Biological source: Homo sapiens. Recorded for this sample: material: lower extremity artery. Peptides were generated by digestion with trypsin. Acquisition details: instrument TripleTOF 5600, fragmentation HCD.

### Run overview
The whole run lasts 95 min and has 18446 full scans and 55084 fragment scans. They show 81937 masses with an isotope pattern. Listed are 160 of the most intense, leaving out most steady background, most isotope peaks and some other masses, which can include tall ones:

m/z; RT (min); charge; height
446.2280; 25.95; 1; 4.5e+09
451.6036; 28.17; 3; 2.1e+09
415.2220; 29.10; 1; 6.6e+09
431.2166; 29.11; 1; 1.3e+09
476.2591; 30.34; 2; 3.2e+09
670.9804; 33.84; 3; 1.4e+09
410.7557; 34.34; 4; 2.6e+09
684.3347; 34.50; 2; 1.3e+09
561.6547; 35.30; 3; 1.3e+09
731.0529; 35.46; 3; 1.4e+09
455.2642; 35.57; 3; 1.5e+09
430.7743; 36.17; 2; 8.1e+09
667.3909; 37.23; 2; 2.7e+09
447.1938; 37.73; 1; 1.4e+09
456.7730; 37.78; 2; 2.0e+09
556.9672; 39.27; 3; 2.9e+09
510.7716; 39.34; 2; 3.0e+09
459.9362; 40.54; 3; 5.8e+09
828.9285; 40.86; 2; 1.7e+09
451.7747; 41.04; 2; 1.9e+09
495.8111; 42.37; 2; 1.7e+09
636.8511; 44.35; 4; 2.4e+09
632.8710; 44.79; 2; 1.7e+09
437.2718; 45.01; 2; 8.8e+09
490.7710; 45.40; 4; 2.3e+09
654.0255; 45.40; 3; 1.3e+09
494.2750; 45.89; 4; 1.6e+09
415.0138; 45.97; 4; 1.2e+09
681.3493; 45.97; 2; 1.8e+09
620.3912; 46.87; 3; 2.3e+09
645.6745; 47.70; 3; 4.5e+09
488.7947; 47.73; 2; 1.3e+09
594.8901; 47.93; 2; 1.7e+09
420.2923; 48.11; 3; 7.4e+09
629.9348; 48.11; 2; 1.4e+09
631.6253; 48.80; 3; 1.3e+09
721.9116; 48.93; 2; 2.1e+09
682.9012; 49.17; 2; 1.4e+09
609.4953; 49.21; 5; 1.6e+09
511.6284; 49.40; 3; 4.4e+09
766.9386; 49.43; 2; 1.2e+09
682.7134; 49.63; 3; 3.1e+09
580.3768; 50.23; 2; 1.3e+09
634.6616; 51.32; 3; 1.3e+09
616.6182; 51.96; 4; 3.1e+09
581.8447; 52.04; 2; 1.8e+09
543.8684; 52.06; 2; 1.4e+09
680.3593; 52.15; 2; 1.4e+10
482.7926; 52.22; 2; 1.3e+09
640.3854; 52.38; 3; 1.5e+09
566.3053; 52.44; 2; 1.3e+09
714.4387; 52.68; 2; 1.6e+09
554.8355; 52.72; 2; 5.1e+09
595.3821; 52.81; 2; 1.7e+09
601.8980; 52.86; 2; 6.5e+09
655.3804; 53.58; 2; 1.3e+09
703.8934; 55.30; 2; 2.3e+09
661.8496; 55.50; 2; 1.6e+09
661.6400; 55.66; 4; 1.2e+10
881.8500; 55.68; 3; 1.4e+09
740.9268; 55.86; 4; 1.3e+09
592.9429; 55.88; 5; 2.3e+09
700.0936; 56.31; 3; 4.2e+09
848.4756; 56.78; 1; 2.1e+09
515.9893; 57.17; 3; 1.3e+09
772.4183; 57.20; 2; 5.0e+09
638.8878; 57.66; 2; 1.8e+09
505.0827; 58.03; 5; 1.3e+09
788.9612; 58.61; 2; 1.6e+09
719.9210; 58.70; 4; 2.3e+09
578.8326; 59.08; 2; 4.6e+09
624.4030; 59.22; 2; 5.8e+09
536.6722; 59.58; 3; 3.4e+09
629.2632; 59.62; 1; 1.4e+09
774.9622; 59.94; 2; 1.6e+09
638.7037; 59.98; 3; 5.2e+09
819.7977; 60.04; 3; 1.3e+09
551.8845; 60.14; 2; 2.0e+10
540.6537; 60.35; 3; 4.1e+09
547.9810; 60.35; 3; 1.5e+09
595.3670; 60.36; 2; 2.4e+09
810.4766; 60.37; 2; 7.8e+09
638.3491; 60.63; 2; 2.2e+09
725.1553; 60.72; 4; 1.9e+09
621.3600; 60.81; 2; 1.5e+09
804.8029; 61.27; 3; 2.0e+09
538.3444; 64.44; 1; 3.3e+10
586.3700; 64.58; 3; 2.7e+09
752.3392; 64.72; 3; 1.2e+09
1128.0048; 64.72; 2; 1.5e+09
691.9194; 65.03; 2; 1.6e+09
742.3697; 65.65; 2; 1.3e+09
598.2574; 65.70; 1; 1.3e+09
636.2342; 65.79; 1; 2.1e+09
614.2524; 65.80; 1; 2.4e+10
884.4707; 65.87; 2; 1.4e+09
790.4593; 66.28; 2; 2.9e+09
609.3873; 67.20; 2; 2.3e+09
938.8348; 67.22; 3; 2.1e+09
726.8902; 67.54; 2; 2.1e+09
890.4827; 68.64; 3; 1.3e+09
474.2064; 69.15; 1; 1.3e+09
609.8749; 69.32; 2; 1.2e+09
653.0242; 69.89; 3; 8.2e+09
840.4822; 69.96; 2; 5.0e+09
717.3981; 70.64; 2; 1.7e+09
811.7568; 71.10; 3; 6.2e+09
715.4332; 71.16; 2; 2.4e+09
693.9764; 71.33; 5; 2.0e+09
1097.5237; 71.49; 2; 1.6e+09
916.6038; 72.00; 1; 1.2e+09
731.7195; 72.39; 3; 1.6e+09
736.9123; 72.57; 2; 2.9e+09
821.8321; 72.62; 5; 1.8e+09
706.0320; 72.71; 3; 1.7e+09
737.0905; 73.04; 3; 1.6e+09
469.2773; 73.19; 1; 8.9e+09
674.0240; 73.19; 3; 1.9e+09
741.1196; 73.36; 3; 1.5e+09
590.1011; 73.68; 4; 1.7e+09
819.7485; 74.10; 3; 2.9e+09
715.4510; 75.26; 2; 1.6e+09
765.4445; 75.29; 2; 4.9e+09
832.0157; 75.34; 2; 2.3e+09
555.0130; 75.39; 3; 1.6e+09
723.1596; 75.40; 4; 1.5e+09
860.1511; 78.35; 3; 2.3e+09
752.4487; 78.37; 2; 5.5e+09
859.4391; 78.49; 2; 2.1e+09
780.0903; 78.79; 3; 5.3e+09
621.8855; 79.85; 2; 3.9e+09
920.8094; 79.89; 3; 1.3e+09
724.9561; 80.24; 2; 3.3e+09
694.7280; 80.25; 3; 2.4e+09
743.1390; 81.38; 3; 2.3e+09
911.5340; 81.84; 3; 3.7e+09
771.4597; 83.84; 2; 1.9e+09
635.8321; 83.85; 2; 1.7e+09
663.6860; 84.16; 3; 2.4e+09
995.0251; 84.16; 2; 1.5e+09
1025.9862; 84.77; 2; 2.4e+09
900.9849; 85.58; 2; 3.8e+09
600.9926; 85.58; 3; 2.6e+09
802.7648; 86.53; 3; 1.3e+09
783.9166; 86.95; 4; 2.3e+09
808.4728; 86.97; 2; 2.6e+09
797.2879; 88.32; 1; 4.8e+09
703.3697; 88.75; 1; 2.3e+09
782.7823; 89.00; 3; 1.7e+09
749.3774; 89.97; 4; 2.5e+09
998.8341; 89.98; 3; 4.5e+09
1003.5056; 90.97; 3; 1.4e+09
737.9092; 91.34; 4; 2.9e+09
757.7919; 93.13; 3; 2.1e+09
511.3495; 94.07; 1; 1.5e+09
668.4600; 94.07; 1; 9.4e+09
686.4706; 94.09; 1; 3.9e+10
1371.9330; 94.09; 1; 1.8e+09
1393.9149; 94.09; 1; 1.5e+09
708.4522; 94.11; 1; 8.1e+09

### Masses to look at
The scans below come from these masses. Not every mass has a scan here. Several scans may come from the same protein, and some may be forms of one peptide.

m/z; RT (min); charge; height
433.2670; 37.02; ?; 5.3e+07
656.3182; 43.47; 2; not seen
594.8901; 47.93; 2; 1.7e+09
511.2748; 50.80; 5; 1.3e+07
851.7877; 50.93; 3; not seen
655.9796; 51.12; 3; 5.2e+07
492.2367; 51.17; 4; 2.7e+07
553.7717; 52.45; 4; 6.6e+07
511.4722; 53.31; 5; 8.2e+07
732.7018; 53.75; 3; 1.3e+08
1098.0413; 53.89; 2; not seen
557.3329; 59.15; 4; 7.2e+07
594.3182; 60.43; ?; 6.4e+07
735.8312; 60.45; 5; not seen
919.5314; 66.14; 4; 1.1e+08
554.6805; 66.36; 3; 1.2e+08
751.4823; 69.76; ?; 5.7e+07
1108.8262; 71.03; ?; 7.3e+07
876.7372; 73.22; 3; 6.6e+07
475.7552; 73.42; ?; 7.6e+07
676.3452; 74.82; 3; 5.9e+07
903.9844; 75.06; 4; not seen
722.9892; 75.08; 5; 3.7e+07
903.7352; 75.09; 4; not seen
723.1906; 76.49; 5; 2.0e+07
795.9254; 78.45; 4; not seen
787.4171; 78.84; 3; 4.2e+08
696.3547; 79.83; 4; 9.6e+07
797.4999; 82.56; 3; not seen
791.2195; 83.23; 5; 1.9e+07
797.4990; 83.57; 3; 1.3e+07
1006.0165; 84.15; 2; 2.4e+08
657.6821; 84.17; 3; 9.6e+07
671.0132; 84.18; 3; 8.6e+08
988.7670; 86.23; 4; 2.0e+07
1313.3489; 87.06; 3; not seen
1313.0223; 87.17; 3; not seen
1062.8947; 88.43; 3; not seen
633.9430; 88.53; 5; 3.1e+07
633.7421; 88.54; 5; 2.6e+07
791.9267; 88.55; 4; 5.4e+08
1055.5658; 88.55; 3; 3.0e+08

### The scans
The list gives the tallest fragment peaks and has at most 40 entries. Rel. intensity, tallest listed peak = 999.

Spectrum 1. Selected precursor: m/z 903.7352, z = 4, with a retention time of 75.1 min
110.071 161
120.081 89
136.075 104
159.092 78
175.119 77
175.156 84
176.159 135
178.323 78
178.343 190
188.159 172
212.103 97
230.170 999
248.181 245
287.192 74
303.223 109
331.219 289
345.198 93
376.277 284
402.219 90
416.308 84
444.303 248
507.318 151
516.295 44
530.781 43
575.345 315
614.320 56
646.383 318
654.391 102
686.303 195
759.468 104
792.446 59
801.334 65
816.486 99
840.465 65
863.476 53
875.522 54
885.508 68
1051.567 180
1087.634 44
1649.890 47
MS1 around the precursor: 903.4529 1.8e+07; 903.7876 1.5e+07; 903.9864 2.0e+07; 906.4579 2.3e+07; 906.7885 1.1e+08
Leading candidate: (+229.16)-TLMALGSLAVTK(+229.16)N(+0.98)DGHYRGDPNWFMK(+229.16) with an M+1 precursor
Estimated probability: 70%
Alternatives: (+229.16)-TLMALGSLAVTK(+229.16)NDGHYRGDPNWFMK(+229.16) with an M+2 precursor (prob. 15%); something unlisted (prob. 15%)
A deamidated peptide is hard to tell from a heavier isotope of the unmodified one.
Protein: Transgelin (TAGLN, Q01995)
Peak identities (best match): imm. H (110.071); imm. F (120.081); imm. Y (136.075); imm. W (159.092); int PN (212.103); tag ion (230.170); a1 (303.223); b1 (331.219); y1 (376.277); a2 (416.308); b2 (444.303); y2 (507.318); b3 (575.345); b4 (646.383); y3 (654.391); b5 (759.468); b6 (816.486); y4 (840.465); b7-H2O (885.508); y6 (1051.567); b9 (1087.634)

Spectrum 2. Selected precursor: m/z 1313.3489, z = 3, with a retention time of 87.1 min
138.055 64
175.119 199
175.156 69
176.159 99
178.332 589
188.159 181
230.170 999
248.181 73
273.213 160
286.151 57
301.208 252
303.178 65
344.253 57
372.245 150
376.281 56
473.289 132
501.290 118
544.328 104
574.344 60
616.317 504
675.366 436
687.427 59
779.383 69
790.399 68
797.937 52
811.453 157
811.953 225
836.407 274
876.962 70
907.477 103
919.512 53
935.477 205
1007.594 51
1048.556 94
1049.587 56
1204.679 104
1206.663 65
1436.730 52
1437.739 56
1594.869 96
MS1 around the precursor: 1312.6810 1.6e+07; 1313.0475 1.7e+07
Leading candidate: (+229.16)-AAEDYGVIK(+229.16)TDMFQ(+0.98)TVDLFEGK(+229.16)DMAAVQR with an M+1 precursor
Estimated probability: 60%
Alternatives: (+229.16)-AAEDYGVIK(+229.16)TDMFQTVDLFEGK(+229.16)DMAAVQR with an M+2 precursor (prob. 30%)
A deamidated peptide is hard to tell from a heavier isotope of the unmodified one.
Protein: Transgelin (TAGLN, Q01995)
Peak identities (best match): y1 (175.119); tag ion (230.170); a1 (273.213); y2-NH3 (286.151); b1 (301.208); y2 (303.178); a2 (344.253); b2 (372.245); y4 (473.289); b3 (501.290); y5 (544.328); int K(+229.16)TD (574.344); b4 (616.317); y6 (675.366); int IK(+229.16)TD (687.427); b5 (779.383); y7 (790.399); b11²⁺ (811.453); b11²⁺ M+1 (811.953); b6 (836.407); b12²⁺ (876.962); a7 (907.477); b7 (935.477); b8 (1048.556); y9 (1204.679); y21-NH3²⁺ (1436.730)

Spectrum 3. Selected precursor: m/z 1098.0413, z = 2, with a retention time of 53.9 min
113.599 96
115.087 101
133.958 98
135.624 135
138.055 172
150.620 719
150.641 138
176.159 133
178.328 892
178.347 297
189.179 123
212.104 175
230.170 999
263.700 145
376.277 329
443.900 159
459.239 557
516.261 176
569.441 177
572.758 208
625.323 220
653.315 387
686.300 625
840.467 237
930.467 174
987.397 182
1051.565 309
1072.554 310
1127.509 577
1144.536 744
Leading candidate: (+229.16)-NDGHYRGDPNWFMK(+229.16)
Estimated probability: 90%
Protein: Transgelin (TAGLN, Q01995)
Peak identities: tag ion (230.170); y1 (376.277); b2 (459.239); b3 (516.261); a4 (625.323); b4 (653.315); y4 (840.467); y6 (1051.565); b8-NH3 (1127.509); b8 (1144.536)

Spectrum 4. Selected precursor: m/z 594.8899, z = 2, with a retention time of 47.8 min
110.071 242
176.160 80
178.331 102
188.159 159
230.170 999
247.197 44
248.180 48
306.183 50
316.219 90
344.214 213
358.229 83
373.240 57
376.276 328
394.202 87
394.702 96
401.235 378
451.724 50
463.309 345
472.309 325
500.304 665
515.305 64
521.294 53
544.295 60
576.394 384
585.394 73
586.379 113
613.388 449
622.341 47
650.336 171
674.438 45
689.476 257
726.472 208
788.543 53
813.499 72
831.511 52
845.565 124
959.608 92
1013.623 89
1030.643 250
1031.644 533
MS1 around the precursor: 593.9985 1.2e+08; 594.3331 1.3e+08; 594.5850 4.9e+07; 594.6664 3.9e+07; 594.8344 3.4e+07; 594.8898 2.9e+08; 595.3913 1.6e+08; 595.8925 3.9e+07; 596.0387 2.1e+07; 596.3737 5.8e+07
Leading candidate: (+229.16)-NGVILSK(+229.16)
Estimated probability: 99%
Protein: Transgelin (TAGLN, Q01995)
Peak identities: tag ion (230.170); a1 (316.219); b1 (344.214); a2 (373.240); y1 (376.276); b2 (401.235); y2 (463.309); a3 (472.309); b3 (500.304); y3 (576.394); a4 (585.394); parent-NH3²⁺ (586.379); b4 (613.388); y4 (689.476); b5 (726.472); y5 (788.543); b6 (813.499); y6 (845.565)

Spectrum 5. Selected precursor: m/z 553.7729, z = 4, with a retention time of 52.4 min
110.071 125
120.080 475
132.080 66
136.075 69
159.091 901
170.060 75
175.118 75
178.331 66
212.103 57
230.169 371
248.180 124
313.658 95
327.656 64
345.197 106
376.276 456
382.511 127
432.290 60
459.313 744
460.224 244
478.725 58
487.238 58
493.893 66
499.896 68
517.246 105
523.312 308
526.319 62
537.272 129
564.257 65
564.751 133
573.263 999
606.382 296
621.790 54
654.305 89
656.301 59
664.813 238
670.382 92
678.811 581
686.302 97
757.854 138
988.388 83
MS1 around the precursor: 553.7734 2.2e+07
Leading candidate: (+229.16)-N(+0.98)DGHYRGDPNWFM(+15.99)K(+229.16)
Estimated probability: 99%
Protein: Transgelin (TAGLN, Q01995)
Peak identities: imm. H (110.071); imm. F (120.080); imm. Y (136.075); imm. W (159.091); int PN (212.103); tag ion (230.169); b4²⁺ (327.656); b1 (345.197); y1 (376.276); b8³⁺ (382.511); y2-CH4SO (459.313); b2 (460.224); b6-NH3²⁺ (478.725); b6²⁺ (487.238); b3 (517.246); y2 (523.312); b8-H2O²⁺ (564.257); b8-NH3²⁺ (564.751); b8²⁺ (573.263); y3-CH4SO (606.382); b9²⁺ (621.790); b4 (654.305); y3 (670.382); b10²⁺ (678.811)

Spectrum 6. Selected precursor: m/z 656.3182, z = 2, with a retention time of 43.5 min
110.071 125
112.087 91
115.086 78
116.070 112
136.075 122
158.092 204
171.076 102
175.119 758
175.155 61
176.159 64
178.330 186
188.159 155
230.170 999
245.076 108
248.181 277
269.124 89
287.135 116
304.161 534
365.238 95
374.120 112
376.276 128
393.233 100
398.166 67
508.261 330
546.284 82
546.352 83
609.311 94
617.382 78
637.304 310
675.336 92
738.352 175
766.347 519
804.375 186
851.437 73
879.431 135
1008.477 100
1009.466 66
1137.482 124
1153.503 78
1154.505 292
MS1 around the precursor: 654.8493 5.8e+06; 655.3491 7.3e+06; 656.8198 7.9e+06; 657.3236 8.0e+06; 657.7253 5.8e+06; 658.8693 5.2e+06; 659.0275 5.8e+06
Leading candidate: (+229.16)-YDEELEER
Estimated probability: 99%
Protein: Transgelin (TAGLN, Q01995)
Peak identities: imm. R-NH3 (112.087); imm. Y (136.075); y1-NH3 (158.092); y1 (175.119); tag ion (230.170); int DE (245.076); y2-NH3 (287.135); y2 (304.161); a1 (365.238); int DEE (374.120); b1 (393.233); b2 (508.261); y4 (546.284); a3 (609.311); b3 (637.304); y5 (675.336); a4 (738.352); b4 (766.347); y6 (804.375); a5 (851.437); b5 (879.431); b6 (1008.477)

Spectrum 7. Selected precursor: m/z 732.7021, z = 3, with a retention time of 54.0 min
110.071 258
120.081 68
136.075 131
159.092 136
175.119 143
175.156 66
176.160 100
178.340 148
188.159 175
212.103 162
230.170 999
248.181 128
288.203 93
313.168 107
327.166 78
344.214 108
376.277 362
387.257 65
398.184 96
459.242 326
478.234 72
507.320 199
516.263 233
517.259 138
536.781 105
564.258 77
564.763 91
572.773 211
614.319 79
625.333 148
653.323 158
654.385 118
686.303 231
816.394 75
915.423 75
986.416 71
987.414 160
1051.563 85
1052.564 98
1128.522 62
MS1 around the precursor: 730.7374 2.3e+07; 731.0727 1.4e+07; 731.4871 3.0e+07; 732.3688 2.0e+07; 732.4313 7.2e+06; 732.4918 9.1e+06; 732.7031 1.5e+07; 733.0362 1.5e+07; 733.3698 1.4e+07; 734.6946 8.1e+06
Leading candidate: (+229.16)-NDGHYRGDPNWFMK(+229.16) with an M+1 precursor
Estimated probability: 99%
Protein: Transgelin (TAGLN, Q01995)
Peak identities: imm. H (110.071); imm. F (120.081); imm. Y (136.075); imm. W (159.092); int PN (212.103); tag ion (230.170); b4²⁺ (327.166); b1 (344.214); y1 (376.277); int PNW (398.184); b2 (459.242); b6-NH3²⁺ (478.234); y2 (507.320); b3 (516.263); b8-NH3²⁺ (564.258); b8-NH3²⁺ M+1 (564.763); b8²⁺ (572.773); b4 (653.323); y3 (654.385); b5 (816.394); y6 (1051.563); y6 M+1 (1052.564)

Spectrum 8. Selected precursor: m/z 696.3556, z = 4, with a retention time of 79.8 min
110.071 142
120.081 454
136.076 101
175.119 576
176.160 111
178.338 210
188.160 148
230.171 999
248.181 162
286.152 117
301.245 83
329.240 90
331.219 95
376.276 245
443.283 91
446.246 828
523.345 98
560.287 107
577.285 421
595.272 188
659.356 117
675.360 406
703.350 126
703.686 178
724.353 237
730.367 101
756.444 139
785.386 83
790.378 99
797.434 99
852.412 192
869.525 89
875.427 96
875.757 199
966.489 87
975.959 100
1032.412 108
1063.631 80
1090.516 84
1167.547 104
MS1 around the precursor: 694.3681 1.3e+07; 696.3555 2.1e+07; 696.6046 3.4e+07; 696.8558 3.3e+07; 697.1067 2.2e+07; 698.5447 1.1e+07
Leading candidate: (+229.16)-TDMFQTVDLFEGK(+229.16)DMAAVQR and a sodium ion in place of a proton (+21.982 Da), position not fixed by the fragments
Estimated probability: 40%
Alternatives: something unlisted (prob. 60%)
Protein: Transgelin (TAGLN, Q01995), if the peptide is right
Peak identities: imm. F (120.081); y1 (175.119); tag ion (230.171); y2-NH3 (286.152); b1 (331.219); b2 (446.246); b3 (577.285); int EGK(+229.16)D (659.356); y6 (675.360); b4 (724.353); y12²⁺ (797.434); b5 (852.412)

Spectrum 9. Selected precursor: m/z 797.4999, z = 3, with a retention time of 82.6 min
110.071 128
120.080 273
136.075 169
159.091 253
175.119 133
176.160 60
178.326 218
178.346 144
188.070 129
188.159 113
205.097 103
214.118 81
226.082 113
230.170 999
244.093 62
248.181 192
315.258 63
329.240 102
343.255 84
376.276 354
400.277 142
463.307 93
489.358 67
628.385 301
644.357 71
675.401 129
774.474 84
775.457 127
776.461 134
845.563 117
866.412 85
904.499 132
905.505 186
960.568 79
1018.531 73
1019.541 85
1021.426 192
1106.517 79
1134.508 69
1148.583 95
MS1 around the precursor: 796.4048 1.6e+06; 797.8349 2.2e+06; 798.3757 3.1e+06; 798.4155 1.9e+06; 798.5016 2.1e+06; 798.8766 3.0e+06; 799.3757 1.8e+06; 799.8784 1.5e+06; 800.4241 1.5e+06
Against scan 4, the neutral mass is about 1201.71 Da heavier. The peaks in common include scan 4's y1, y2 and y6.
Leading candidate: (+229.16)-LGFQVWLK(+229.16)N(+0.98)GVILSK(+229.16)
Estimated probability: 85%
Alternatives: something unlisted (prob. 15%)
Protein: Transgelin (TAGLN, Q01995)
Peak identities: imm. F (120.080); imm. W (159.091); tag ion (230.170); a1 (315.258); b1 (343.255); y1 (376.276); b2 (400.277); y2 (463.307); b4 (675.401); b5 (774.474); y6 (845.563); b6 (960.568)

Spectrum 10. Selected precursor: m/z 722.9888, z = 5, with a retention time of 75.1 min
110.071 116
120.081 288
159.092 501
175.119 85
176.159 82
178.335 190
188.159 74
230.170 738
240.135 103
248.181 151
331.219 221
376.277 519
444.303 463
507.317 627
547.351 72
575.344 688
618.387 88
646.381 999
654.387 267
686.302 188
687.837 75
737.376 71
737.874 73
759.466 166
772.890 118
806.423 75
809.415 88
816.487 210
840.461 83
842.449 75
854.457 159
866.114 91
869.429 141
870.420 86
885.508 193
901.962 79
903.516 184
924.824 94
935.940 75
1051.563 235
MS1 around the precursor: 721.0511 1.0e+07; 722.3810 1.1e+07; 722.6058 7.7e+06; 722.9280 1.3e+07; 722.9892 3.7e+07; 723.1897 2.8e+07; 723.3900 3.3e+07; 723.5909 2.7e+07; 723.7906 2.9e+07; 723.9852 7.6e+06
Leading candidate: (+229.16)-TLMALGSLAVTK(+229.16)N(+0.98)DGHYRGDPNWFMK(+229.16)
Estimated probability: 30%
Alternatives: (+229.16)-TLMALGSLAVTK(+229.16)NDGHYR(+0.98)GDPNWFMK(+229.16) (prob. 10%); (+229.16)-TLMALGSLAVTK(+229.16)NDGHYRGDPNWFMK(+229.16) with an M+1 precursor (prob. 5%); something unlisted (prob. 55%)
Protein: Transgelin (TAGLN, Q01995), if the peptide is right
Peak identities (best match): imm. H (110.071); imm. F (120.081); imm. W (159.092); tag ion (230.170); b1 (331.219); y1 (376.277); b2 (444.303); y2 (507.317); a3 (547.351); b3 (575.344); a4 (618.387); b4 (646.381); y3 (654.387); b5 (759.466); b6 (816.487); y4 (840.461); b7-H2O (885.508); b7 (903.516); y6 (1051.563)

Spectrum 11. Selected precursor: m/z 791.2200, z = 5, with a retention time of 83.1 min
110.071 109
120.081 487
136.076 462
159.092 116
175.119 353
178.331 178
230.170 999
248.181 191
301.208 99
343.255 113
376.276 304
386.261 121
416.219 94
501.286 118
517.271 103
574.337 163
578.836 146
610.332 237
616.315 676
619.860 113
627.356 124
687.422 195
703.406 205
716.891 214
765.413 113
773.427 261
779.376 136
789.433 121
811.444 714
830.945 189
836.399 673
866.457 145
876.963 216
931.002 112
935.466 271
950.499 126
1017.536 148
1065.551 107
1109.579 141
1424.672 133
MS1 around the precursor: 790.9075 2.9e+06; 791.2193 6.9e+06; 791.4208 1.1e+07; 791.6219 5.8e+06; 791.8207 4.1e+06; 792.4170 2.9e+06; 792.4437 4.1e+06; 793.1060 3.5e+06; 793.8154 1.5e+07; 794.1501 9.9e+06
Leading candidate: (+229.16)-AAEDYGVIK(+229.16)TDMFQTVDLFEGK(+229.16)DM(+15.99)AAVQR
Estimated probability: 90%
Protein: Transgelin (TAGLN, Q01995)
Peak identities: imm. F (120.081); imm. Y (136.076); y1 (175.119); tag ion (230.170); b1 (301.208); b3 (501.286); int K(+229.16)TD (574.337); b4 (616.315); y6-CH4SO (627.356); int IK(+229.16)TD (687.422); b9²⁺ (703.406); b5 (779.376); b11²⁺ (811.444); b6 (836.399); b12²⁺ (876.963); b7 (935.466); b13²⁺ (950.499)

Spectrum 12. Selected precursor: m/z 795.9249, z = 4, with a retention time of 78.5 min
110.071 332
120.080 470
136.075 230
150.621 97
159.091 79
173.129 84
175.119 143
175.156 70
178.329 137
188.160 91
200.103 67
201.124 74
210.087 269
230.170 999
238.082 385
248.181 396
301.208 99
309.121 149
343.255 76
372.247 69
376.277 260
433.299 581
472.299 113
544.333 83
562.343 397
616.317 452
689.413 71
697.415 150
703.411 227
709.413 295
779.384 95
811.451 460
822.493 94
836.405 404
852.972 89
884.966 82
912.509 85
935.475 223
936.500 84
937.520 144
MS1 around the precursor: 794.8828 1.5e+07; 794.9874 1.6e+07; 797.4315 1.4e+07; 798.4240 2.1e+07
Relative to scan 11, the neutral mass is about 771.39 Da lighter. The peaks in common include that scan's b1, b4, b5, b6, b7, b9²⁺ and b11²⁺.
Leading candidate: (+229.16)-AAEDYGVIK(+229.16)TDM(+15.99)FQTVDLFEGK(+229.16)
Estimated probability: 99%
Protein: Transgelin (TAGLN, Q01995)
Peak identities: imm. F (120.080); imm. Y (136.075); int TV-CO (173.129); int TV (201.124); tag ion (230.170); b1 (301.208); b2 (372.247); y1 (376.277); y2 (433.299); y3-H2O (544.333); y3 (562.343); b4 (616.317); b9²⁺ (703.411); y4 (709.413); b5 (779.384); b11²⁺ (811.451); y5 (822.493); b6 (836.405); b12²⁺ (884.966); b7 (935.475); y6 (937.520)

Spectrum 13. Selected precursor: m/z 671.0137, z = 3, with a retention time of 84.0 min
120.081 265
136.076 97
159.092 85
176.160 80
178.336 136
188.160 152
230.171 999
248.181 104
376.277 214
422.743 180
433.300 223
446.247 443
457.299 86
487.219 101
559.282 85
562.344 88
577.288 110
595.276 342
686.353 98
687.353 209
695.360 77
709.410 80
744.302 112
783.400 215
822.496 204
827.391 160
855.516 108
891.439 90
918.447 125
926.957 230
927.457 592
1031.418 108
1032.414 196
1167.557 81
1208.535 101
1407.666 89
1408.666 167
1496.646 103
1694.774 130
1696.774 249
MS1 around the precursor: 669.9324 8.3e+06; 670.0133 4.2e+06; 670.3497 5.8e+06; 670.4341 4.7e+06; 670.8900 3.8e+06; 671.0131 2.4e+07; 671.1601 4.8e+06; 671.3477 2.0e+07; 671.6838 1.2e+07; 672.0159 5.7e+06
Relative to scan 12, this peptide measures about 1169.65 Da lighter. Recurring here: that scan's y1, y2, y3, y4 and y5.
Leading candidate: (+229.16)-TDMFQTVDLFEGK(+229.16), carrying a sodium ion in place of a proton (+21.982 Da) at an undetermined site
Estimated probability: 90%
Protein: Transgelin (TAGLN, Q01995)
Peak identities: imm. F (120.081); tag ion (230.171); y1 (376.277); y2 (433.300); b2 (446.247); b3-H2O (559.282); y3 (562.344); b3 (577.288); y4 (709.410); y11²⁺ (783.400); y5 (822.496)

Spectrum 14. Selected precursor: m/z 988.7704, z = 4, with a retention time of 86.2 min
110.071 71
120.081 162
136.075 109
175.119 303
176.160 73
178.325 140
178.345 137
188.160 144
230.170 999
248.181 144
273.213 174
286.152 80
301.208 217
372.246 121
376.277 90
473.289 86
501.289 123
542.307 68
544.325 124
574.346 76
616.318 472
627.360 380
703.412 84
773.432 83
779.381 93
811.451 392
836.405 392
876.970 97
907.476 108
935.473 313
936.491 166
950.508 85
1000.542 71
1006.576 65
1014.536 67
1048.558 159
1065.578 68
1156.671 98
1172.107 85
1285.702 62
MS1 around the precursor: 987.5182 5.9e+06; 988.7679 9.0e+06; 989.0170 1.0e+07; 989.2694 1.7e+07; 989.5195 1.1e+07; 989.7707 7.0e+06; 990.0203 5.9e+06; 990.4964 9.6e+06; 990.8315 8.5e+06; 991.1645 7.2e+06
The same neutral mass as scan 11, at another charge, but 3 min later. Shared peaks include that scan's b5, b6, b7, b9²⁺, b11²⁺, b12²⁺, b13²⁺ and y1.
Leading candidate: (+229.16)-AAEDYGVIK(+229.16)TDMFQTVDLFEGK(+229.16)DM(+15.99)AAVQR
Estimated probability: 99%
Protein: Transgelin (TAGLN, Q01995)
Peak identities: imm. F (120.081); imm. Y (136.075); y1 (175.119); tag ion (230.170); a1 (273.213); y2-NH3 (286.152); b1 (301.208); b2 (372.246); y4 (473.289); b3 (501.289); y5 (544.325); int K(+229.16)TD (574.346); b4 (616.318); y6-CH4SO (627.360); b9²⁺ (703.412); b5 (779.381); b11²⁺ (811.451); b6 (836.405); b12²⁺ (876.970); a7 (907.476); b7 (935.473); b13²⁺ (950.508); b14²⁺ (1014.536); b8 (1048.558); y9-CH4SO (1156.671); b17²⁺ (1172.107)

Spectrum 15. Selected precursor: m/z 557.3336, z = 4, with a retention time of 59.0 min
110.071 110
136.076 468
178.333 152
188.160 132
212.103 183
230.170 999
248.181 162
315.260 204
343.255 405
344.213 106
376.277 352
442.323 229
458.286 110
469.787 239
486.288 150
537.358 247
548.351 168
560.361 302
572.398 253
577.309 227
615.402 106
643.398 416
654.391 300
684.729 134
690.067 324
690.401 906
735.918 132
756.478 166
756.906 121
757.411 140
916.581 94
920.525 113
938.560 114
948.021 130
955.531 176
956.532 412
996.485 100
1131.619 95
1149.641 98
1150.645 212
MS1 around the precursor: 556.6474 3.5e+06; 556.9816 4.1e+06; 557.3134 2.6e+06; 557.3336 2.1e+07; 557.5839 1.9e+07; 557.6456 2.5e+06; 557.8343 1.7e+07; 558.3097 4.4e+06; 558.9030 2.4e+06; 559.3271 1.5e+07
Leading candidate: (+229.16)-LVNSLYPDGSK(+229.16)PVK(+229.16) plus a sodium ion in place of a proton (+21.982 Da), site not determined
Estimated probability: 90%
Protein: Transgelin (TAGLN, Q01995)
Peak identities: imm. Y (136.076); tag ion (230.170); a1 (315.260); b1 (343.255); y1 (376.277); b2 (442.323); y6²⁺ (537.358); y3 (572.398); a4 (615.402); b4 (643.398); y8²⁺ (654.391); y9²⁺ (735.918); b5 (756.478)

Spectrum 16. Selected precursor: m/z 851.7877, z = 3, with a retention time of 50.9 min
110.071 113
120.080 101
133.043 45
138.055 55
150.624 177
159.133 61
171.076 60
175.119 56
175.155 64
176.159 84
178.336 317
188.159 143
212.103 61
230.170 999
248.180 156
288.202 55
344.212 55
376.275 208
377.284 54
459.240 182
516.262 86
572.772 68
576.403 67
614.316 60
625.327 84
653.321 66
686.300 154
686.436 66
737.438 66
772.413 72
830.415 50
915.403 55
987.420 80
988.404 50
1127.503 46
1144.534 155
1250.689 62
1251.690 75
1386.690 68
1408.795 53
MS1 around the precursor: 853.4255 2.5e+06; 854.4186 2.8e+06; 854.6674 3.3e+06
Leading candidate: (+229.16)-NDGHYRGDPNWFMK(+229.16)K(+229.16) with an M+1 precursor
Estimated probability: 90%
Protein: Transgelin (TAGLN, Q01995)
Peak identities: imm. H (110.071); imm. F (120.080); tag ion (230.170); b1 (344.212); y1 (376.275); b2 (459.240); b3 (516.262); b8²⁺ (572.772); a4 (625.327); b4 (653.321); b8-NH3 (1127.503); b8 (1144.534)

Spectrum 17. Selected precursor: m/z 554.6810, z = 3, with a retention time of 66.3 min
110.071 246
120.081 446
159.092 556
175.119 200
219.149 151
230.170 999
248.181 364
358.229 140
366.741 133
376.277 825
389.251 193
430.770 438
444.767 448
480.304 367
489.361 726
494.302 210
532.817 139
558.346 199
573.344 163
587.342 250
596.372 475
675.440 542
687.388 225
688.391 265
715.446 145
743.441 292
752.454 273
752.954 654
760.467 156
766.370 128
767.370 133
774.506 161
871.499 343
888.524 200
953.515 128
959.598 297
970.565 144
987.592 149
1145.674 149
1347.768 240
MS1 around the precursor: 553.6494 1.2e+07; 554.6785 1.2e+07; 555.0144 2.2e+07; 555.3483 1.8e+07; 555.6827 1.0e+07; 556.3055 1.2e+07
Leading candidate: (+229.16)-GRLGFQVWLK(+229.16)
Estimated probability: 99%
Protein: Transgelin (TAGLN, Q01995)
Peak identities: imm. F (120.081); imm. W (159.092); tag ion (230.170); y1 (376.277); b6²⁺ (444.767); y2 (489.361); b7²⁺ (494.302); b8²⁺ (587.342); b4-NH3 (596.372); y3 (675.440); b5-NH3 (743.441); b5 (760.467); y4 (774.506); b6-NH3 (871.499); b6 (888.524); a7 (959.598); b7-NH3 (970.565); b7 (987.592)

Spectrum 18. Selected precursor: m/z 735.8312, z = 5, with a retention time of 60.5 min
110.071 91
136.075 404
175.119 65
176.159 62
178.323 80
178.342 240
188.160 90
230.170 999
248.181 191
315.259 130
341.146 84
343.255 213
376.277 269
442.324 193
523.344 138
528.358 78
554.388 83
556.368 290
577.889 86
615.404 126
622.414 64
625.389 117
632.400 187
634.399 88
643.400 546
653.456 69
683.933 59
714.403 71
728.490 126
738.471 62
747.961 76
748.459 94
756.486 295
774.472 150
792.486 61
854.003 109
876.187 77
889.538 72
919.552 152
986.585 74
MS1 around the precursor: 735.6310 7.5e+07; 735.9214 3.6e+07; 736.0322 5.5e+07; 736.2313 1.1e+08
Against scan 15, the neutral mass is about 1448.81 Da heavier. Shared peaks include that scan's b1, b2, b4, b5 and y1.
Leading candidate: (+229.16)-LVNSLYPDGSK(+229.16)PVK(+229.16)VPENPPSM(+15.99)VFK(+229.16)
Estimated probability: 90%
Protein: Transgelin (TAGLN, Q01995)
Peak identities: imm. Y (136.075); tag ion (230.170); a1 (315.259); int PEN (341.146); b1 (343.255); y1 (376.277); b2 (442.324); y2 (523.344); int K(+229.16)PV (554.388); b3 (556.368); a4 (615.404); y3 (622.414); b4-H2O (625.389); b4 (643.400); int PVK(+229.16)V (653.456); int PDGSK(+229.16) (714.403); a5 (728.490); b5-H2O (738.471); b5 (756.486); y5-CH4SO (792.486); y6-CH4SO (889.538); b6 (919.552); y7-CH4SO (986.585)

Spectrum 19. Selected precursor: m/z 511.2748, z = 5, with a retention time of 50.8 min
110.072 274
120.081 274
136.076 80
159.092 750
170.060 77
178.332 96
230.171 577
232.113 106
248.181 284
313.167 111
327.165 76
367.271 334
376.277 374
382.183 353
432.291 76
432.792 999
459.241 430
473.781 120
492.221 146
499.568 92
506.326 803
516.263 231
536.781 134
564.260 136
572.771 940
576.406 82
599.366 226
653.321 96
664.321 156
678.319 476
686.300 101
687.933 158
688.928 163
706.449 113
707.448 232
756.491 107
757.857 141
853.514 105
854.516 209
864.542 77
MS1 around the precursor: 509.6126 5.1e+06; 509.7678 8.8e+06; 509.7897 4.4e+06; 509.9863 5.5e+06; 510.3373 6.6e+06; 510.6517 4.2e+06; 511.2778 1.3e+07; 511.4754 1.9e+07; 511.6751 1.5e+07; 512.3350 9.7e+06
Compared with scan 3, the neutral mass is about 357.27 Da heavier. Shared peaks include that scan's b2, b3, b4 and y1.
Leading candidate: (+229.16)-NDGHYRGDPNWFMK(+229.16)K(+229.16)
Estimated probability: 99%
Protein: Transgelin (TAGLN, Q01995)
Peak identities: imm. H (110.072); imm. F (120.081); imm. Y (136.076); imm. W (159.092); tag ion (230.171); b4²⁺ (327.165); y2²⁺ (367.271); y1 (376.277); b8³⁺ (382.183); y3²⁺ (432.792); b2 (459.241); int YRGD (492.221); y4²⁺ (506.326); b3 (516.263); b8-NH3²⁺ (564.260); b8²⁺ (572.771); y5²⁺ (599.366); b4 (653.321); b10²⁺ (678.319)

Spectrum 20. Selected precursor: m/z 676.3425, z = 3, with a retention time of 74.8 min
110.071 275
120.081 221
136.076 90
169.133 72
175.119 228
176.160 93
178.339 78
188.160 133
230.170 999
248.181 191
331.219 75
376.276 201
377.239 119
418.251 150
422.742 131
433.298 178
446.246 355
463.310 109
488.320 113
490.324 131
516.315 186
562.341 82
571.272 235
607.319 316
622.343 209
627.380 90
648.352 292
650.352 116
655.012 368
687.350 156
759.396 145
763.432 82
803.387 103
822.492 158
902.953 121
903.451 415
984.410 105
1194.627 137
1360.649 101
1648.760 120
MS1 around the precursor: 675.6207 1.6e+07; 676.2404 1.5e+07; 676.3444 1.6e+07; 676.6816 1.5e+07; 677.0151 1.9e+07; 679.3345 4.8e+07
Against scan 13, this peptide measures about 15.99 Da heavier. Shared peaks include scan 13's b2, y1, y2, y3 and y5.
Leading candidate: (+229.16)-TDM(+15.99)FQTVDLFEGK(+229.16) + a sodium ion in place of a proton (+21.982 Da) (site open)
Estimated probability: 90%
Protein: Transgelin (TAGLN, Q01995)
Peak identities: imm. F (120.081); tag ion (230.170); b1 (331.219); y1 (376.276); a2 (418.251); y2 (433.298); b2 (446.246); y3 (562.341); parent-CH4SO³⁺ (655.012); y5 (822.492)

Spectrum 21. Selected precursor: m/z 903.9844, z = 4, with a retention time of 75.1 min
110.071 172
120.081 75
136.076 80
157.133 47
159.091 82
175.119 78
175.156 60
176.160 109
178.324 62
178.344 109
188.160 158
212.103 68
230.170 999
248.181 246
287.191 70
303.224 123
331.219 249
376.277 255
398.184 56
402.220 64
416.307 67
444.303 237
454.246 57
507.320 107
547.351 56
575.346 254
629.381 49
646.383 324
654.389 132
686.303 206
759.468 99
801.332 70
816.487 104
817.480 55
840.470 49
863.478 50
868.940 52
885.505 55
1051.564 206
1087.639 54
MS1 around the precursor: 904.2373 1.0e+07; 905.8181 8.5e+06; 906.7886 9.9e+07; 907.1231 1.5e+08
Leading candidate: (+229.16)-TLMALGSLAVTK(+229.16)N(+0.98)DGHYRGDPNWFMK(+229.16) with an M+2 precursor
Estimated probability: 75%
Alternatives: (+229.16)-TLMALGSLAVTK(+229.16)NDGHYRGDPNWFMK(+229.16) with an M+3 precursor (prob. 15%)
A deamidated peptide is hard to tell from a heavier isotope of the unmodified one.
Protein: Transgelin (TAGLN, Q01995)
Peak identities (best match): imm. H (110.071); imm. F (120.081); imm. Y (136.076); imm. W (159.091); int PN (212.103); tag ion (230.170); a1 (303.224); b1 (331.219); y1 (376.277); int PNW (398.184); a2 (416.307); b2 (444.303); y2 (507.320); a3 (547.351); b3 (575.346); b4 (646.383); y3 (654.389); b5 (759.468); b6 (816.487); y4 (840.470); y12²⁺ (868.940); b7-H2O (885.505); y6 (1051.564); b9 (1087.639)

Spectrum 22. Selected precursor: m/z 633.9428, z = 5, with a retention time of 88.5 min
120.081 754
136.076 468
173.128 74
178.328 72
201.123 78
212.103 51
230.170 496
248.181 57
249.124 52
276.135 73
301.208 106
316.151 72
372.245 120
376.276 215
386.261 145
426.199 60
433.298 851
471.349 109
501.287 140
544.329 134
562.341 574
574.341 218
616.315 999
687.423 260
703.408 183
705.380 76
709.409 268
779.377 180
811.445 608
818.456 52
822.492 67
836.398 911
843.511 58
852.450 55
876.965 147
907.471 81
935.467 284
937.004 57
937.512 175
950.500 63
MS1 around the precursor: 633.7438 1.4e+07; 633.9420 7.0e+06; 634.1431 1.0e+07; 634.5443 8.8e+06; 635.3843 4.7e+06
Leading candidate: (+229.16)-AAEDYGVIK(+229.16)TDMFQTVDLFEGK(+229.16) with an M+1 precursor
Estimated probability: 99%
Protein: Transgelin (TAGLN, Q01995)
Peak identities: imm. F (120.081); imm. Y (136.076); int TV-CO (173.128); int TV (201.123); tag ion (230.170); int FQ (276.135); b1 (301.208); int TVD (316.151); b2 (372.245); y1 (376.276); y2 (433.298); int IK(+229.16) (471.349); b3 (501.287); y3-H2O (544.329); y3 (562.341); int K(+229.16)TD (574.341); b4 (616.315); int IK(+229.16)TD (687.423); b9²⁺ (703.408); int K(+229.16)TDM (705.380); y4 (709.409); b5 (779.377); b11²⁺ (811.445); y5 (822.492); b6 (836.398); b12²⁺ (876.965); a7 (907.471); b7 (935.467); y6 (937.512); b13²⁺ (950.500)

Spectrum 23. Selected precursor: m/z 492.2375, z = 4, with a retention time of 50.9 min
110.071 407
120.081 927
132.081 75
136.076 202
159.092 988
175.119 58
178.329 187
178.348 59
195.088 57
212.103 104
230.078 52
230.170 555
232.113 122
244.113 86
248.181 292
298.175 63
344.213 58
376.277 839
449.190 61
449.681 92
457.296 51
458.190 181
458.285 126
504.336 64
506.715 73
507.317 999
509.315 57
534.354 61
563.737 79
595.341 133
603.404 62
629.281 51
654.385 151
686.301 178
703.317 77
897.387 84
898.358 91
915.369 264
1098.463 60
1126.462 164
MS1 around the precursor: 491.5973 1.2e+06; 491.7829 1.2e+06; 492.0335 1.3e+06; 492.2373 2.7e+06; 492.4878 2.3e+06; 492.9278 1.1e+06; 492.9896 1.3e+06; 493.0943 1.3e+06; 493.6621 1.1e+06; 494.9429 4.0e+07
Leading candidate: NDGHYRGDPNWFMK(+229.16)
Estimated probability: 99%
Protein: Transgelin (TAGLN, Q01995)
Peak identities: imm. H (110.071); imm. F (120.081); imm. Y (136.076); imm. W (159.092); int GH (195.088); int PN (212.103); b2 (230.078); tag ion (230.170); y1 (376.277); b8-NH3²⁺ (449.681); b8²⁺ (458.190); b9²⁺ (506.715); y2 (507.317); b10²⁺ (563.737); y3 (654.385); b8 (915.369); b10 (1126.462)

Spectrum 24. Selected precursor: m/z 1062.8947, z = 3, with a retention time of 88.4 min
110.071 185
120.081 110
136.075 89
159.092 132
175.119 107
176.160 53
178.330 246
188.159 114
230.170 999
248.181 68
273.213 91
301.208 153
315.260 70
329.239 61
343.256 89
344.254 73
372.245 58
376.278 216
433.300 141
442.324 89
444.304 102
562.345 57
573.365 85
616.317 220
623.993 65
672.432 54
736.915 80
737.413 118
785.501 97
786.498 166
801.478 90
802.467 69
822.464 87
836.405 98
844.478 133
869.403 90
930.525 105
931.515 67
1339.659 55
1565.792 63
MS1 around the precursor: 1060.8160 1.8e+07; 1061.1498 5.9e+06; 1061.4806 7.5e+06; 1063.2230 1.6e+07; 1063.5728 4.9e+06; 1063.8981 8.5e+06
Leading candidate: (+229.16)-AAEDYGVIK(+229.16)TDMFQTVDLFEGK(+229.16) + a sodium ion in place of a proton (+21.982 Da) (site open)
Estimated probability: 40%
Alternatives: something unlisted (prob. 60%)
Protein: Transgelin (TAGLN, Q01995), if the peptide is right
Peak identities: imm. F (120.081); imm. Y (136.075); tag ion (230.170); a1 (273.213); b1 (301.208); a2 (344.254); b2 (372.245); y1 (376.278); y2 (433.300); y3 (562.345); b4 (616.317); b6 (836.405); y11 (1565.792)

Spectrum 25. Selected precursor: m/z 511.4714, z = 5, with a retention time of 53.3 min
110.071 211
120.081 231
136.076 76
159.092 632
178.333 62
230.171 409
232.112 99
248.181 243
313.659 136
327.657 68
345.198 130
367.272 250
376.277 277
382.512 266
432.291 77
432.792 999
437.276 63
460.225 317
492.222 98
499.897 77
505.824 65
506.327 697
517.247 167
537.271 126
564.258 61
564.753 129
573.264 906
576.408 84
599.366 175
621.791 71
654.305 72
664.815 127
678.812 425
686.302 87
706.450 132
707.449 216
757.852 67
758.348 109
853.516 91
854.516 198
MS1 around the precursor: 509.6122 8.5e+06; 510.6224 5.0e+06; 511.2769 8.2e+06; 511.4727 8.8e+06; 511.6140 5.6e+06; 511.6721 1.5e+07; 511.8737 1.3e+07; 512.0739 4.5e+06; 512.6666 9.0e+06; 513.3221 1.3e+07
Against scan 19, the neutral mass is about 0.98 Da heavier. Recurring here: scan 19's y1, y2²⁺, y3²⁺, y4²⁺ and y5²⁺. Shifted by that mass, divided by the ion's charge: scan 19's b2 to 460.225, b3 to 517.247, b4 to 654.305, b4²⁺ to 327.657, b8²⁺ to 573.264.
Leading candidate: (+229.16)-N(+0.98)DGHYRGDPNWFMK(+229.16)K(+229.16)
Estimated probability: 99%
Protein: Transgelin (TAGLN, Q01995)
Peak identities: imm. H (110.071); imm. F (120.081); imm. Y (136.076); imm. W (159.092); tag ion (230.171); b4²⁺ (327.657); b1 (345.198); y2²⁺ (367.272); y1 (376.277); b8³⁺ (382.512); y3²⁺ (432.792); b2 (460.225); int YRGD (492.222); y4²⁺ (506.327); b3 (517.247); b8-H2O²⁺ (564.258); b8-NH3²⁺ (564.753); b8²⁺ (573.264); y5²⁺ (599.366); b9²⁺ (621.791); b4 (654.305); b10²⁺ (678.812)

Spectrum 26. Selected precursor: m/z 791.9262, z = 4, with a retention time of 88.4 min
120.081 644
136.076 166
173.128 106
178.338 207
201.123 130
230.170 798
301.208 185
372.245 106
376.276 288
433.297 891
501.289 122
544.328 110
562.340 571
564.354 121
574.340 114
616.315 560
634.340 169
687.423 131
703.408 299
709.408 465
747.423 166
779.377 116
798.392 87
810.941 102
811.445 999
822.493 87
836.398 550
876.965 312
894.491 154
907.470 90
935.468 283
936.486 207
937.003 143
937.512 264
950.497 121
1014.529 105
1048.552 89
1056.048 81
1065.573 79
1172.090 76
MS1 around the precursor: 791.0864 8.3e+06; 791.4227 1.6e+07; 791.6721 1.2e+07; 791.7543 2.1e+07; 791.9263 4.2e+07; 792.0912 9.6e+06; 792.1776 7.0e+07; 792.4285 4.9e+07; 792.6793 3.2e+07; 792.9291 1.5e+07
Compared with scan 12, the neutral mass is about 15.99 Da lighter. Recurring here: scan 12's b9²⁺, b11²⁺, y1, y2, y3, y4, y5 and y6. Moved by the same mass, divided by the ion's charge: scan 12's b12²⁺ to 876.965.
Leading candidate: (+229.16)-AAEDYGVIK(+229.16)TDMFQTVDLFEGK(+229.16)
Estimated probability: 99%
Protein: Transgelin (TAGLN, Q01995)
Peak identities: imm. F (120.081); imm. Y (136.076); int TV-CO (173.128); int TV (201.123); tag ion (230.170); b1 (301.208); b2 (372.245); y1 (376.276); y2 (433.297); b3 (501.289); y3-H2O (544.328); y3 (562.340); int K(+229.16)TD (574.340); b4 (616.315); int IK(+229.16)TD (687.423); b9²⁺ (703.408); y4 (709.408); b5 (779.377); b11²⁺ (811.445); y5 (822.493); b6 (836.398); b12²⁺ (876.965); a7 (907.470); b7 (935.468); y6 (937.512); b13²⁺ (950.497); b14²⁺ (1014.529); b8 (1048.552); b15-H2O²⁺ (1056.048); b17²⁺ (1172.090)

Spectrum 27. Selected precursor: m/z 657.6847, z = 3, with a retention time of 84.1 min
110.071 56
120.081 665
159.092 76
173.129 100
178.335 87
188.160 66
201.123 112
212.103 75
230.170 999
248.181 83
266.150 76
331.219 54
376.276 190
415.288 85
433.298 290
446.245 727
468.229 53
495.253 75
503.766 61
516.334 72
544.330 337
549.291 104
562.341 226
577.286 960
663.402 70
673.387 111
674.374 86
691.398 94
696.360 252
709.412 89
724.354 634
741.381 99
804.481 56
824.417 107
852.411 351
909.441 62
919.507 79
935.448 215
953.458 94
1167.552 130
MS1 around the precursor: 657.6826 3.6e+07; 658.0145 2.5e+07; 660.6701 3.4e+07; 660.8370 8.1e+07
Compared with scan 13, the neutral mass is about 39.99 Da lighter. Shared peaks include scan 13's b2, b3, y1 and y2.
Leading candidate: (+229.16)-TDMFQTVDLFE(-18.01)GK(+229.16)
Estimated probability: 60%
Alternatives: something unlisted (prob. 40%)
Protein: Transgelin (TAGLN, Q01995), if the peptide is right
Peak identities: imm. F (120.081); int TV-CO (173.129); int TV (201.123); tag ion (230.170); b1 (331.219); y1 (376.276); y2-H2O (415.288); y2 (433.298); b2 (446.245); y3 (544.330); a3 (549.291); b3 (577.286); y4-H2O (673.387); y4-NH3 (674.374); y4 (691.398); a4 (696.360); b4 (724.354); y5 (804.481); a5 (824.417); b5 (852.411); y6 (919.507); b6-H2O (935.448); b6 (953.458); b8 (1167.552)

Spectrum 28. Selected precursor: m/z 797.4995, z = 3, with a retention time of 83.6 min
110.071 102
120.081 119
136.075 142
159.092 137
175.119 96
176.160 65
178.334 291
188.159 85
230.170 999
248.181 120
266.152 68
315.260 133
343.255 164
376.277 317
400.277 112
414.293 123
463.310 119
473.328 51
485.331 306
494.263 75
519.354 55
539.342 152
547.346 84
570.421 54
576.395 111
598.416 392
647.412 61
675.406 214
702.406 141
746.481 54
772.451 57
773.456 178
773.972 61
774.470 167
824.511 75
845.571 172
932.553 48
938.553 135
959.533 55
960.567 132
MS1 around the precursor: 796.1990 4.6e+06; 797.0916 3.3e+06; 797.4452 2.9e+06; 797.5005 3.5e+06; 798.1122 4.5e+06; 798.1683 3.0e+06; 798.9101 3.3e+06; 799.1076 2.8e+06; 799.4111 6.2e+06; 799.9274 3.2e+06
Same precursor as scan 9. Recurring here: that scan's b1, b2, b4, b5, y1, y2 and y6.
Leading candidate: (+229.16)-LGFQVWLK(+229.16)N(+0.98)GVILSK(+229.16)
Estimated probability: 98%
Protein: Transgelin (TAGLN, Q01995)
Peak identities: imm. F (120.081); imm. W (159.092); tag ion (230.170); a1 (315.260); b1 (343.255); y1 (376.277); b2 (400.277); y2 (463.310); a3 (519.354); b3 (547.346); y3 (576.395); a4 (647.412); b4 (675.406); a5 (746.481); b5 (774.470); y6 (845.571)

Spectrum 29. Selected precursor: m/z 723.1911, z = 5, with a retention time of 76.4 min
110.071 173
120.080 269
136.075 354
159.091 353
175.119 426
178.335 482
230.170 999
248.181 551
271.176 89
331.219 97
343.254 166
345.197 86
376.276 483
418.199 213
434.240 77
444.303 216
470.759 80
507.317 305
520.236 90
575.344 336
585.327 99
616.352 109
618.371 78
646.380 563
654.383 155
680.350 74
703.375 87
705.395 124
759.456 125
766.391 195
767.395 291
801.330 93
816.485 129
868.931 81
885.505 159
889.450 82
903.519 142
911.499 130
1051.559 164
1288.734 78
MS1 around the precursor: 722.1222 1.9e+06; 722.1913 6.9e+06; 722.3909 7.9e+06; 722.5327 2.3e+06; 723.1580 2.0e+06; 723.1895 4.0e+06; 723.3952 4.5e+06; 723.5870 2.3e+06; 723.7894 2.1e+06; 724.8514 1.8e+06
Leading candidate: (+229.16)-TLMALGSLAVTK(+229.16)NDGHYRGDPNWFMK(+229.16) with an M+2 precursor
Estimated probability: 60%
Alternatives: (+229.16)-TLMALGSLAVTK(+229.16)N(+0.98)DGHYRGDPNWFMK(+229.16) with an M+1 precursor (prob. 30%)
A deamidated peptide is hard to tell from a heavier isotope of the unmodified one.
Protein: Transgelin (TAGLN, Q01995)
Peak identities (best match): imm. H (110.071); imm. F (120.080); imm. Y (136.075); imm. W (159.091); tag ion (230.170); b1 (331.219); y1 (376.276); b2 (444.303); y2 (507.317); b3 (575.344); b4 (646.380); y3 (654.383); b6 (816.485); y12²⁺ (868.931); b7-H2O (885.505); b7 (903.519); y6 (1051.559)

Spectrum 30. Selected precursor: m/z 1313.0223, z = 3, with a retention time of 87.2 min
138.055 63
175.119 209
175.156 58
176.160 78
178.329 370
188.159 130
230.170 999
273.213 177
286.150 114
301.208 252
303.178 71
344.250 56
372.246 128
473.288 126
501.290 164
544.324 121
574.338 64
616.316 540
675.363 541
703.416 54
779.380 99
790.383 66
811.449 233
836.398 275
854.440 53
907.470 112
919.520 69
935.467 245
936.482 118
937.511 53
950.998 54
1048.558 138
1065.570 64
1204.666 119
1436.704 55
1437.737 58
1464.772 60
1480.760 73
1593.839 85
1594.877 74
Leading candidate: (+229.16)-AAEDYGVIK(+229.16)TDMFQTVDLFEGK(+229.16)DMAAVQR with an M+1 precursor
Estimated probability: 98%
Protein: Transgelin (TAGLN, Q01995)
Peak identities: y1 (175.119); tag ion (230.170); a1 (273.213); y2-NH3 (286.150); b1 (301.208); y2 (303.178); a2 (344.250); b2 (372.246); y4 (473.288); b3 (501.290); y5 (544.324); int K(+229.16)TD (574.338); b4 (616.316); y6 (675.363); b9²⁺ (703.416); b5 (779.380); y7 (790.383); b11²⁺ (811.449); b6 (836.398); a7 (907.470); b7 (935.467); b8 (1048.558); y9 (1204.666); y11 (1480.760); y12 (1593.839)

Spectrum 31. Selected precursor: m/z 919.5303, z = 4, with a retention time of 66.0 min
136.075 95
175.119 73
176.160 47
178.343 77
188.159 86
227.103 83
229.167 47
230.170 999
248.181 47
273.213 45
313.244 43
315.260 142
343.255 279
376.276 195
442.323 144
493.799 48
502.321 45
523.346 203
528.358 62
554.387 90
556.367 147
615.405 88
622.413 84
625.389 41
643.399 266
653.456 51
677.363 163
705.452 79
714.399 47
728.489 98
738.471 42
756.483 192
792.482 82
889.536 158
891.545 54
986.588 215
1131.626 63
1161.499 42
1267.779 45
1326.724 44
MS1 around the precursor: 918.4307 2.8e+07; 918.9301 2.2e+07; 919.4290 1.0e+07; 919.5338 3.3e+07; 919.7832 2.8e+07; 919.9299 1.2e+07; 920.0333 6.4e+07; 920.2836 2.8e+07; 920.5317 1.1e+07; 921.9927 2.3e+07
Same neutral mass as scan 18, at another charge, but 6 min later. The peaks in common include scan 18's b1, b2, b3, b4, b5, y1, y2 and y3.
Leading candidate: (+229.16)-LVNSLYPDGSK(+229.16)PVK(+229.16)VPENPPSM(+15.99)VFK(+229.16)
Estimated probability: 90%
Protein: Transgelin (TAGLN, Q01995)
Peak identities: imm. Y (136.075); tag ion (230.170); a1 (315.260); b1 (343.255); y1 (376.276); b2 (442.323); int GSK(+229.16) (502.321); y2 (523.346); int K(+229.16)PV (554.387); b3 (556.367); a4 (615.405); y3 (622.413); b4-H2O (625.389); b4 (643.399); int PVK(+229.16)V (653.456); y4-CH4SO (705.452); int PDGSK(+229.16) (714.399); a5 (728.489); b5-H2O (738.471); b5 (756.483); y5-CH4SO (792.482); y6-CH4SO (889.536); y7-CH4SO (986.588); b8 (1131.626); y10-CH4SO (1326.724)

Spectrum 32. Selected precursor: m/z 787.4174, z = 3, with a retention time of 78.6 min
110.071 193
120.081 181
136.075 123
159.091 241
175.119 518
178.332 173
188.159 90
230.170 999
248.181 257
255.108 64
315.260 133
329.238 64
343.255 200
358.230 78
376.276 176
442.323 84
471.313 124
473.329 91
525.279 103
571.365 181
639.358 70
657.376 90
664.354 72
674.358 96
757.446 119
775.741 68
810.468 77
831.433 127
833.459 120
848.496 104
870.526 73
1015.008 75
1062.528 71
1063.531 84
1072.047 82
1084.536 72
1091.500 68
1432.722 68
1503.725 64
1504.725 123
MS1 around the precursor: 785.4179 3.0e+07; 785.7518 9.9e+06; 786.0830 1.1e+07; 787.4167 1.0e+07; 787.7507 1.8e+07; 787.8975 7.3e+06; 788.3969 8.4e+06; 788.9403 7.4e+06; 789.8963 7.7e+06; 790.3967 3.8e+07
Leading candidate: (+229.16)-LVEWIIVQC(+57.02)GPDVGRPDR with a sodium ion in place of a proton (+21.982 Da); the site is not settled
Estimated probability: 40%
Alternatives: something unlisted (prob. 60%)
Protein: Transgelin (TAGLN, Q01995), if the peptide is right
Peak identities: imm. W (159.091); y1 (175.119); tag ion (230.170); a1 (315.260); b1 (343.255); b2 (442.323); b3 (571.365); b4 (757.446); b5 (870.526)

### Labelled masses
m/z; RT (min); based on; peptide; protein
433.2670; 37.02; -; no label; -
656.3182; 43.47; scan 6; (+229.16)-YDEELEER; TAGLN
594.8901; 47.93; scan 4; (+229.16)-NGVILSK(+229.16); TAGLN
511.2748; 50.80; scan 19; (+229.16)-NDGHYRGDPNWFMK(+229.16)K(+229.16); TAGLN
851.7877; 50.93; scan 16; (+229.16)-NDGHYRGDPNWFMK(+229.16)K(+229.16) with an M+1 precursor; TAGLN
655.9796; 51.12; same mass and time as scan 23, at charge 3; NDGHYRGDPNWFMK(+229.16); TAGLN
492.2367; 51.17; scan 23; NDGHYRGDPNWFMK(+229.16); TAGLN
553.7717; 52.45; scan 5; (+229.16)-N(+0.98)DGHYRGDPNWFM(+15.99)K(+229.16); TAGLN
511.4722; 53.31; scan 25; (+229.16)-N(+0.98)DGHYRGDPNWFMK(+229.16)K(+229.16); TAGLN
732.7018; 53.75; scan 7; (+229.16)-NDGHYRGDPNWFMK(+229.16) with an M+1 precursor; TAGLN
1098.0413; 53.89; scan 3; (+229.16)-NDGHYRGDPNWFMK(+229.16); TAGLN
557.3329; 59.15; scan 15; (+229.16)-LVNSLYPDGSK(+229.16)PVK(+229.16) with a sodium ion in place of a proton (+21.982 Da) (unlocalised); TAGLN
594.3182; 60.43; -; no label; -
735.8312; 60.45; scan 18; (+229.16)-LVNSLYPDGSK(+229.16)PVK(+229.16)VPENPPSM(+15.99)VFK(+229.16); TAGLN
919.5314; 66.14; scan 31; (+229.16)-LVNSLYPDGSK(+229.16)PVK(+229.16)VPENPPSM(+15.99)VFK(+229.16); TAGLN
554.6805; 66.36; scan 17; (+229.16)-GRLGFQVWLK(+229.16); TAGLN
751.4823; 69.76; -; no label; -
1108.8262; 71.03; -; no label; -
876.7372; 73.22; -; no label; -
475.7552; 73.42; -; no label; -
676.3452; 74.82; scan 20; (+229.16)-TDM(+15.99)FQTVDLFEGK(+229.16) and a sodium ion in place of a proton (+21.982 Da), position not fixed by the fragments; TAGLN
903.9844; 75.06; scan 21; (+229.16)-TLMALGSLAVTK(+229.16)N(+0.98)DGHYRGDPNWFMK(+229.16) with an M+2 precursor (uncertain); TAGLN
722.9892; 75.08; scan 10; (+229.16)-TLMALGSLAVTK(+229.16)N(+0.98)DGHYRGDPNWFMK(+229.16) (only a guess); TAGLN, if the peptide is right
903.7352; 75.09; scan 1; (+229.16)-TLMALGSLAVTK(+229.16)N(+0.98)DGHYRGDPNWFMK(+229.16) with an M+1 precursor (uncertain); TAGLN
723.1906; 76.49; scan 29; (+229.16)-TLMALGSLAVTK(+229.16)NDGHYRGDPNWFMK(+229.16) with an M+2 precursor (uncertain); TAGLN
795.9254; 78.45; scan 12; (+229.16)-AAEDYGVIK(+229.16)TDM(+15.99)FQTVDLFEGK(+229.16); TAGLN
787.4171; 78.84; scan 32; (+229.16)-LVEWIIVQC(+57.02)GPDVGRPDR plus a sodium ion in place of a proton (+21.982 Da), site not determined (only a guess); TAGLN, if the peptide is right
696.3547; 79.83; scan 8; (+229.16)-TDMFQTVDLFEGK(+229.16)DMAAVQR with a sodium ion in place of a proton (+21.982 Da); the site is not settled (only a guess); TAGLN, if the peptide is right
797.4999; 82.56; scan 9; (+229.16)-LGFQVWLK(+229.16)N(+0.98)GVILSK(+229.16); TAGLN
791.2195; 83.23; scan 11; (+229.16)-AAEDYGVIK(+229.16)TDMFQTVDLFEGK(+229.16)DM(+15.99)AAVQR; TAGLN
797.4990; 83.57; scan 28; (+229.16)-LGFQVWLK(+229.16)N(+0.98)GVILSK(+229.16); TAGLN
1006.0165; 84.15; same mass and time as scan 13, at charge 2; (+229.16)-TDMFQTVDLFEGK(+229.16), carrying a sodium ion in place of a proton (+21.982 Da) at an undetermined site; TAGLN
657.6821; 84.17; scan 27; (+229.16)-TDMFQTVDLFE(-18.01)GK(+229.16) (uncertain); TAGLN, if the peptide is right
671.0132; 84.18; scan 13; (+229.16)-TDMFQTVDLFEGK(+229.16) and a sodium ion in place of a proton (+21.982 Da), position not fixed by the fragments; TAGLN
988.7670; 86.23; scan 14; (+229.16)-AAEDYGVIK(+229.16)TDMFQTVDLFEGK(+229.16)DM(+15.99)AAVQR; TAGLN
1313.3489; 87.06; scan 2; (+229.16)-AAEDYGVIK(+229.16)TDMFQ(+0.98)TVDLFEGK(+229.16)DMAAVQR with an M+1 precursor (uncertain); TAGLN
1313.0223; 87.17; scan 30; (+229.16)-AAEDYGVIK(+229.16)TDMFQTVDLFEGK(+229.16)DMAAVQR with an M+1 precursor; TAGLN
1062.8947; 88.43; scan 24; (+229.16)-AAEDYGVIK(+229.16)TDMFQTVDLFEGK(+229.16) with a sodium ion in place of a proton (+21.982 Da); the site is not settled (only a guess); TAGLN, if the peptide is right
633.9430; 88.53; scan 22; (+229.16)-AAEDYGVIK(+229.16)TDMFQTVDLFEGK(+229.16) with an M+1 precursor; TAGLN
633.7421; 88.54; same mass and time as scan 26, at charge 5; (+229.16)-AAEDYGVIK(+229.16)TDMFQTVDLFEGK(+229.16); TAGLN
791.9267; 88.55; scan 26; (+229.16)-AAEDYGVIK(+229.16)TDMFQTVDLFEGK(+229.16); TAGLN
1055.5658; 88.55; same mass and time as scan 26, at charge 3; (+229.16)-AAEDYGVIK(+229.16)TDMFQTVDLFEGK(+229.16); TAGLN

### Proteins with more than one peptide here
- Scans 1, 2, 3, 4, 5, 6, 7, 9, 11, 12, 13, 14, 15, 16, 17, 18, 19, 20, 21, 22, 23, 25, 26, 28, 29, 30 and 31: 12 peptides of Transgelin (TAGLN, Q01995). These scans cover residues 22-29, 48-89 and 100-155 of its 201 residues. Scans 8, 10, 24, 27 and 32 may belong here too.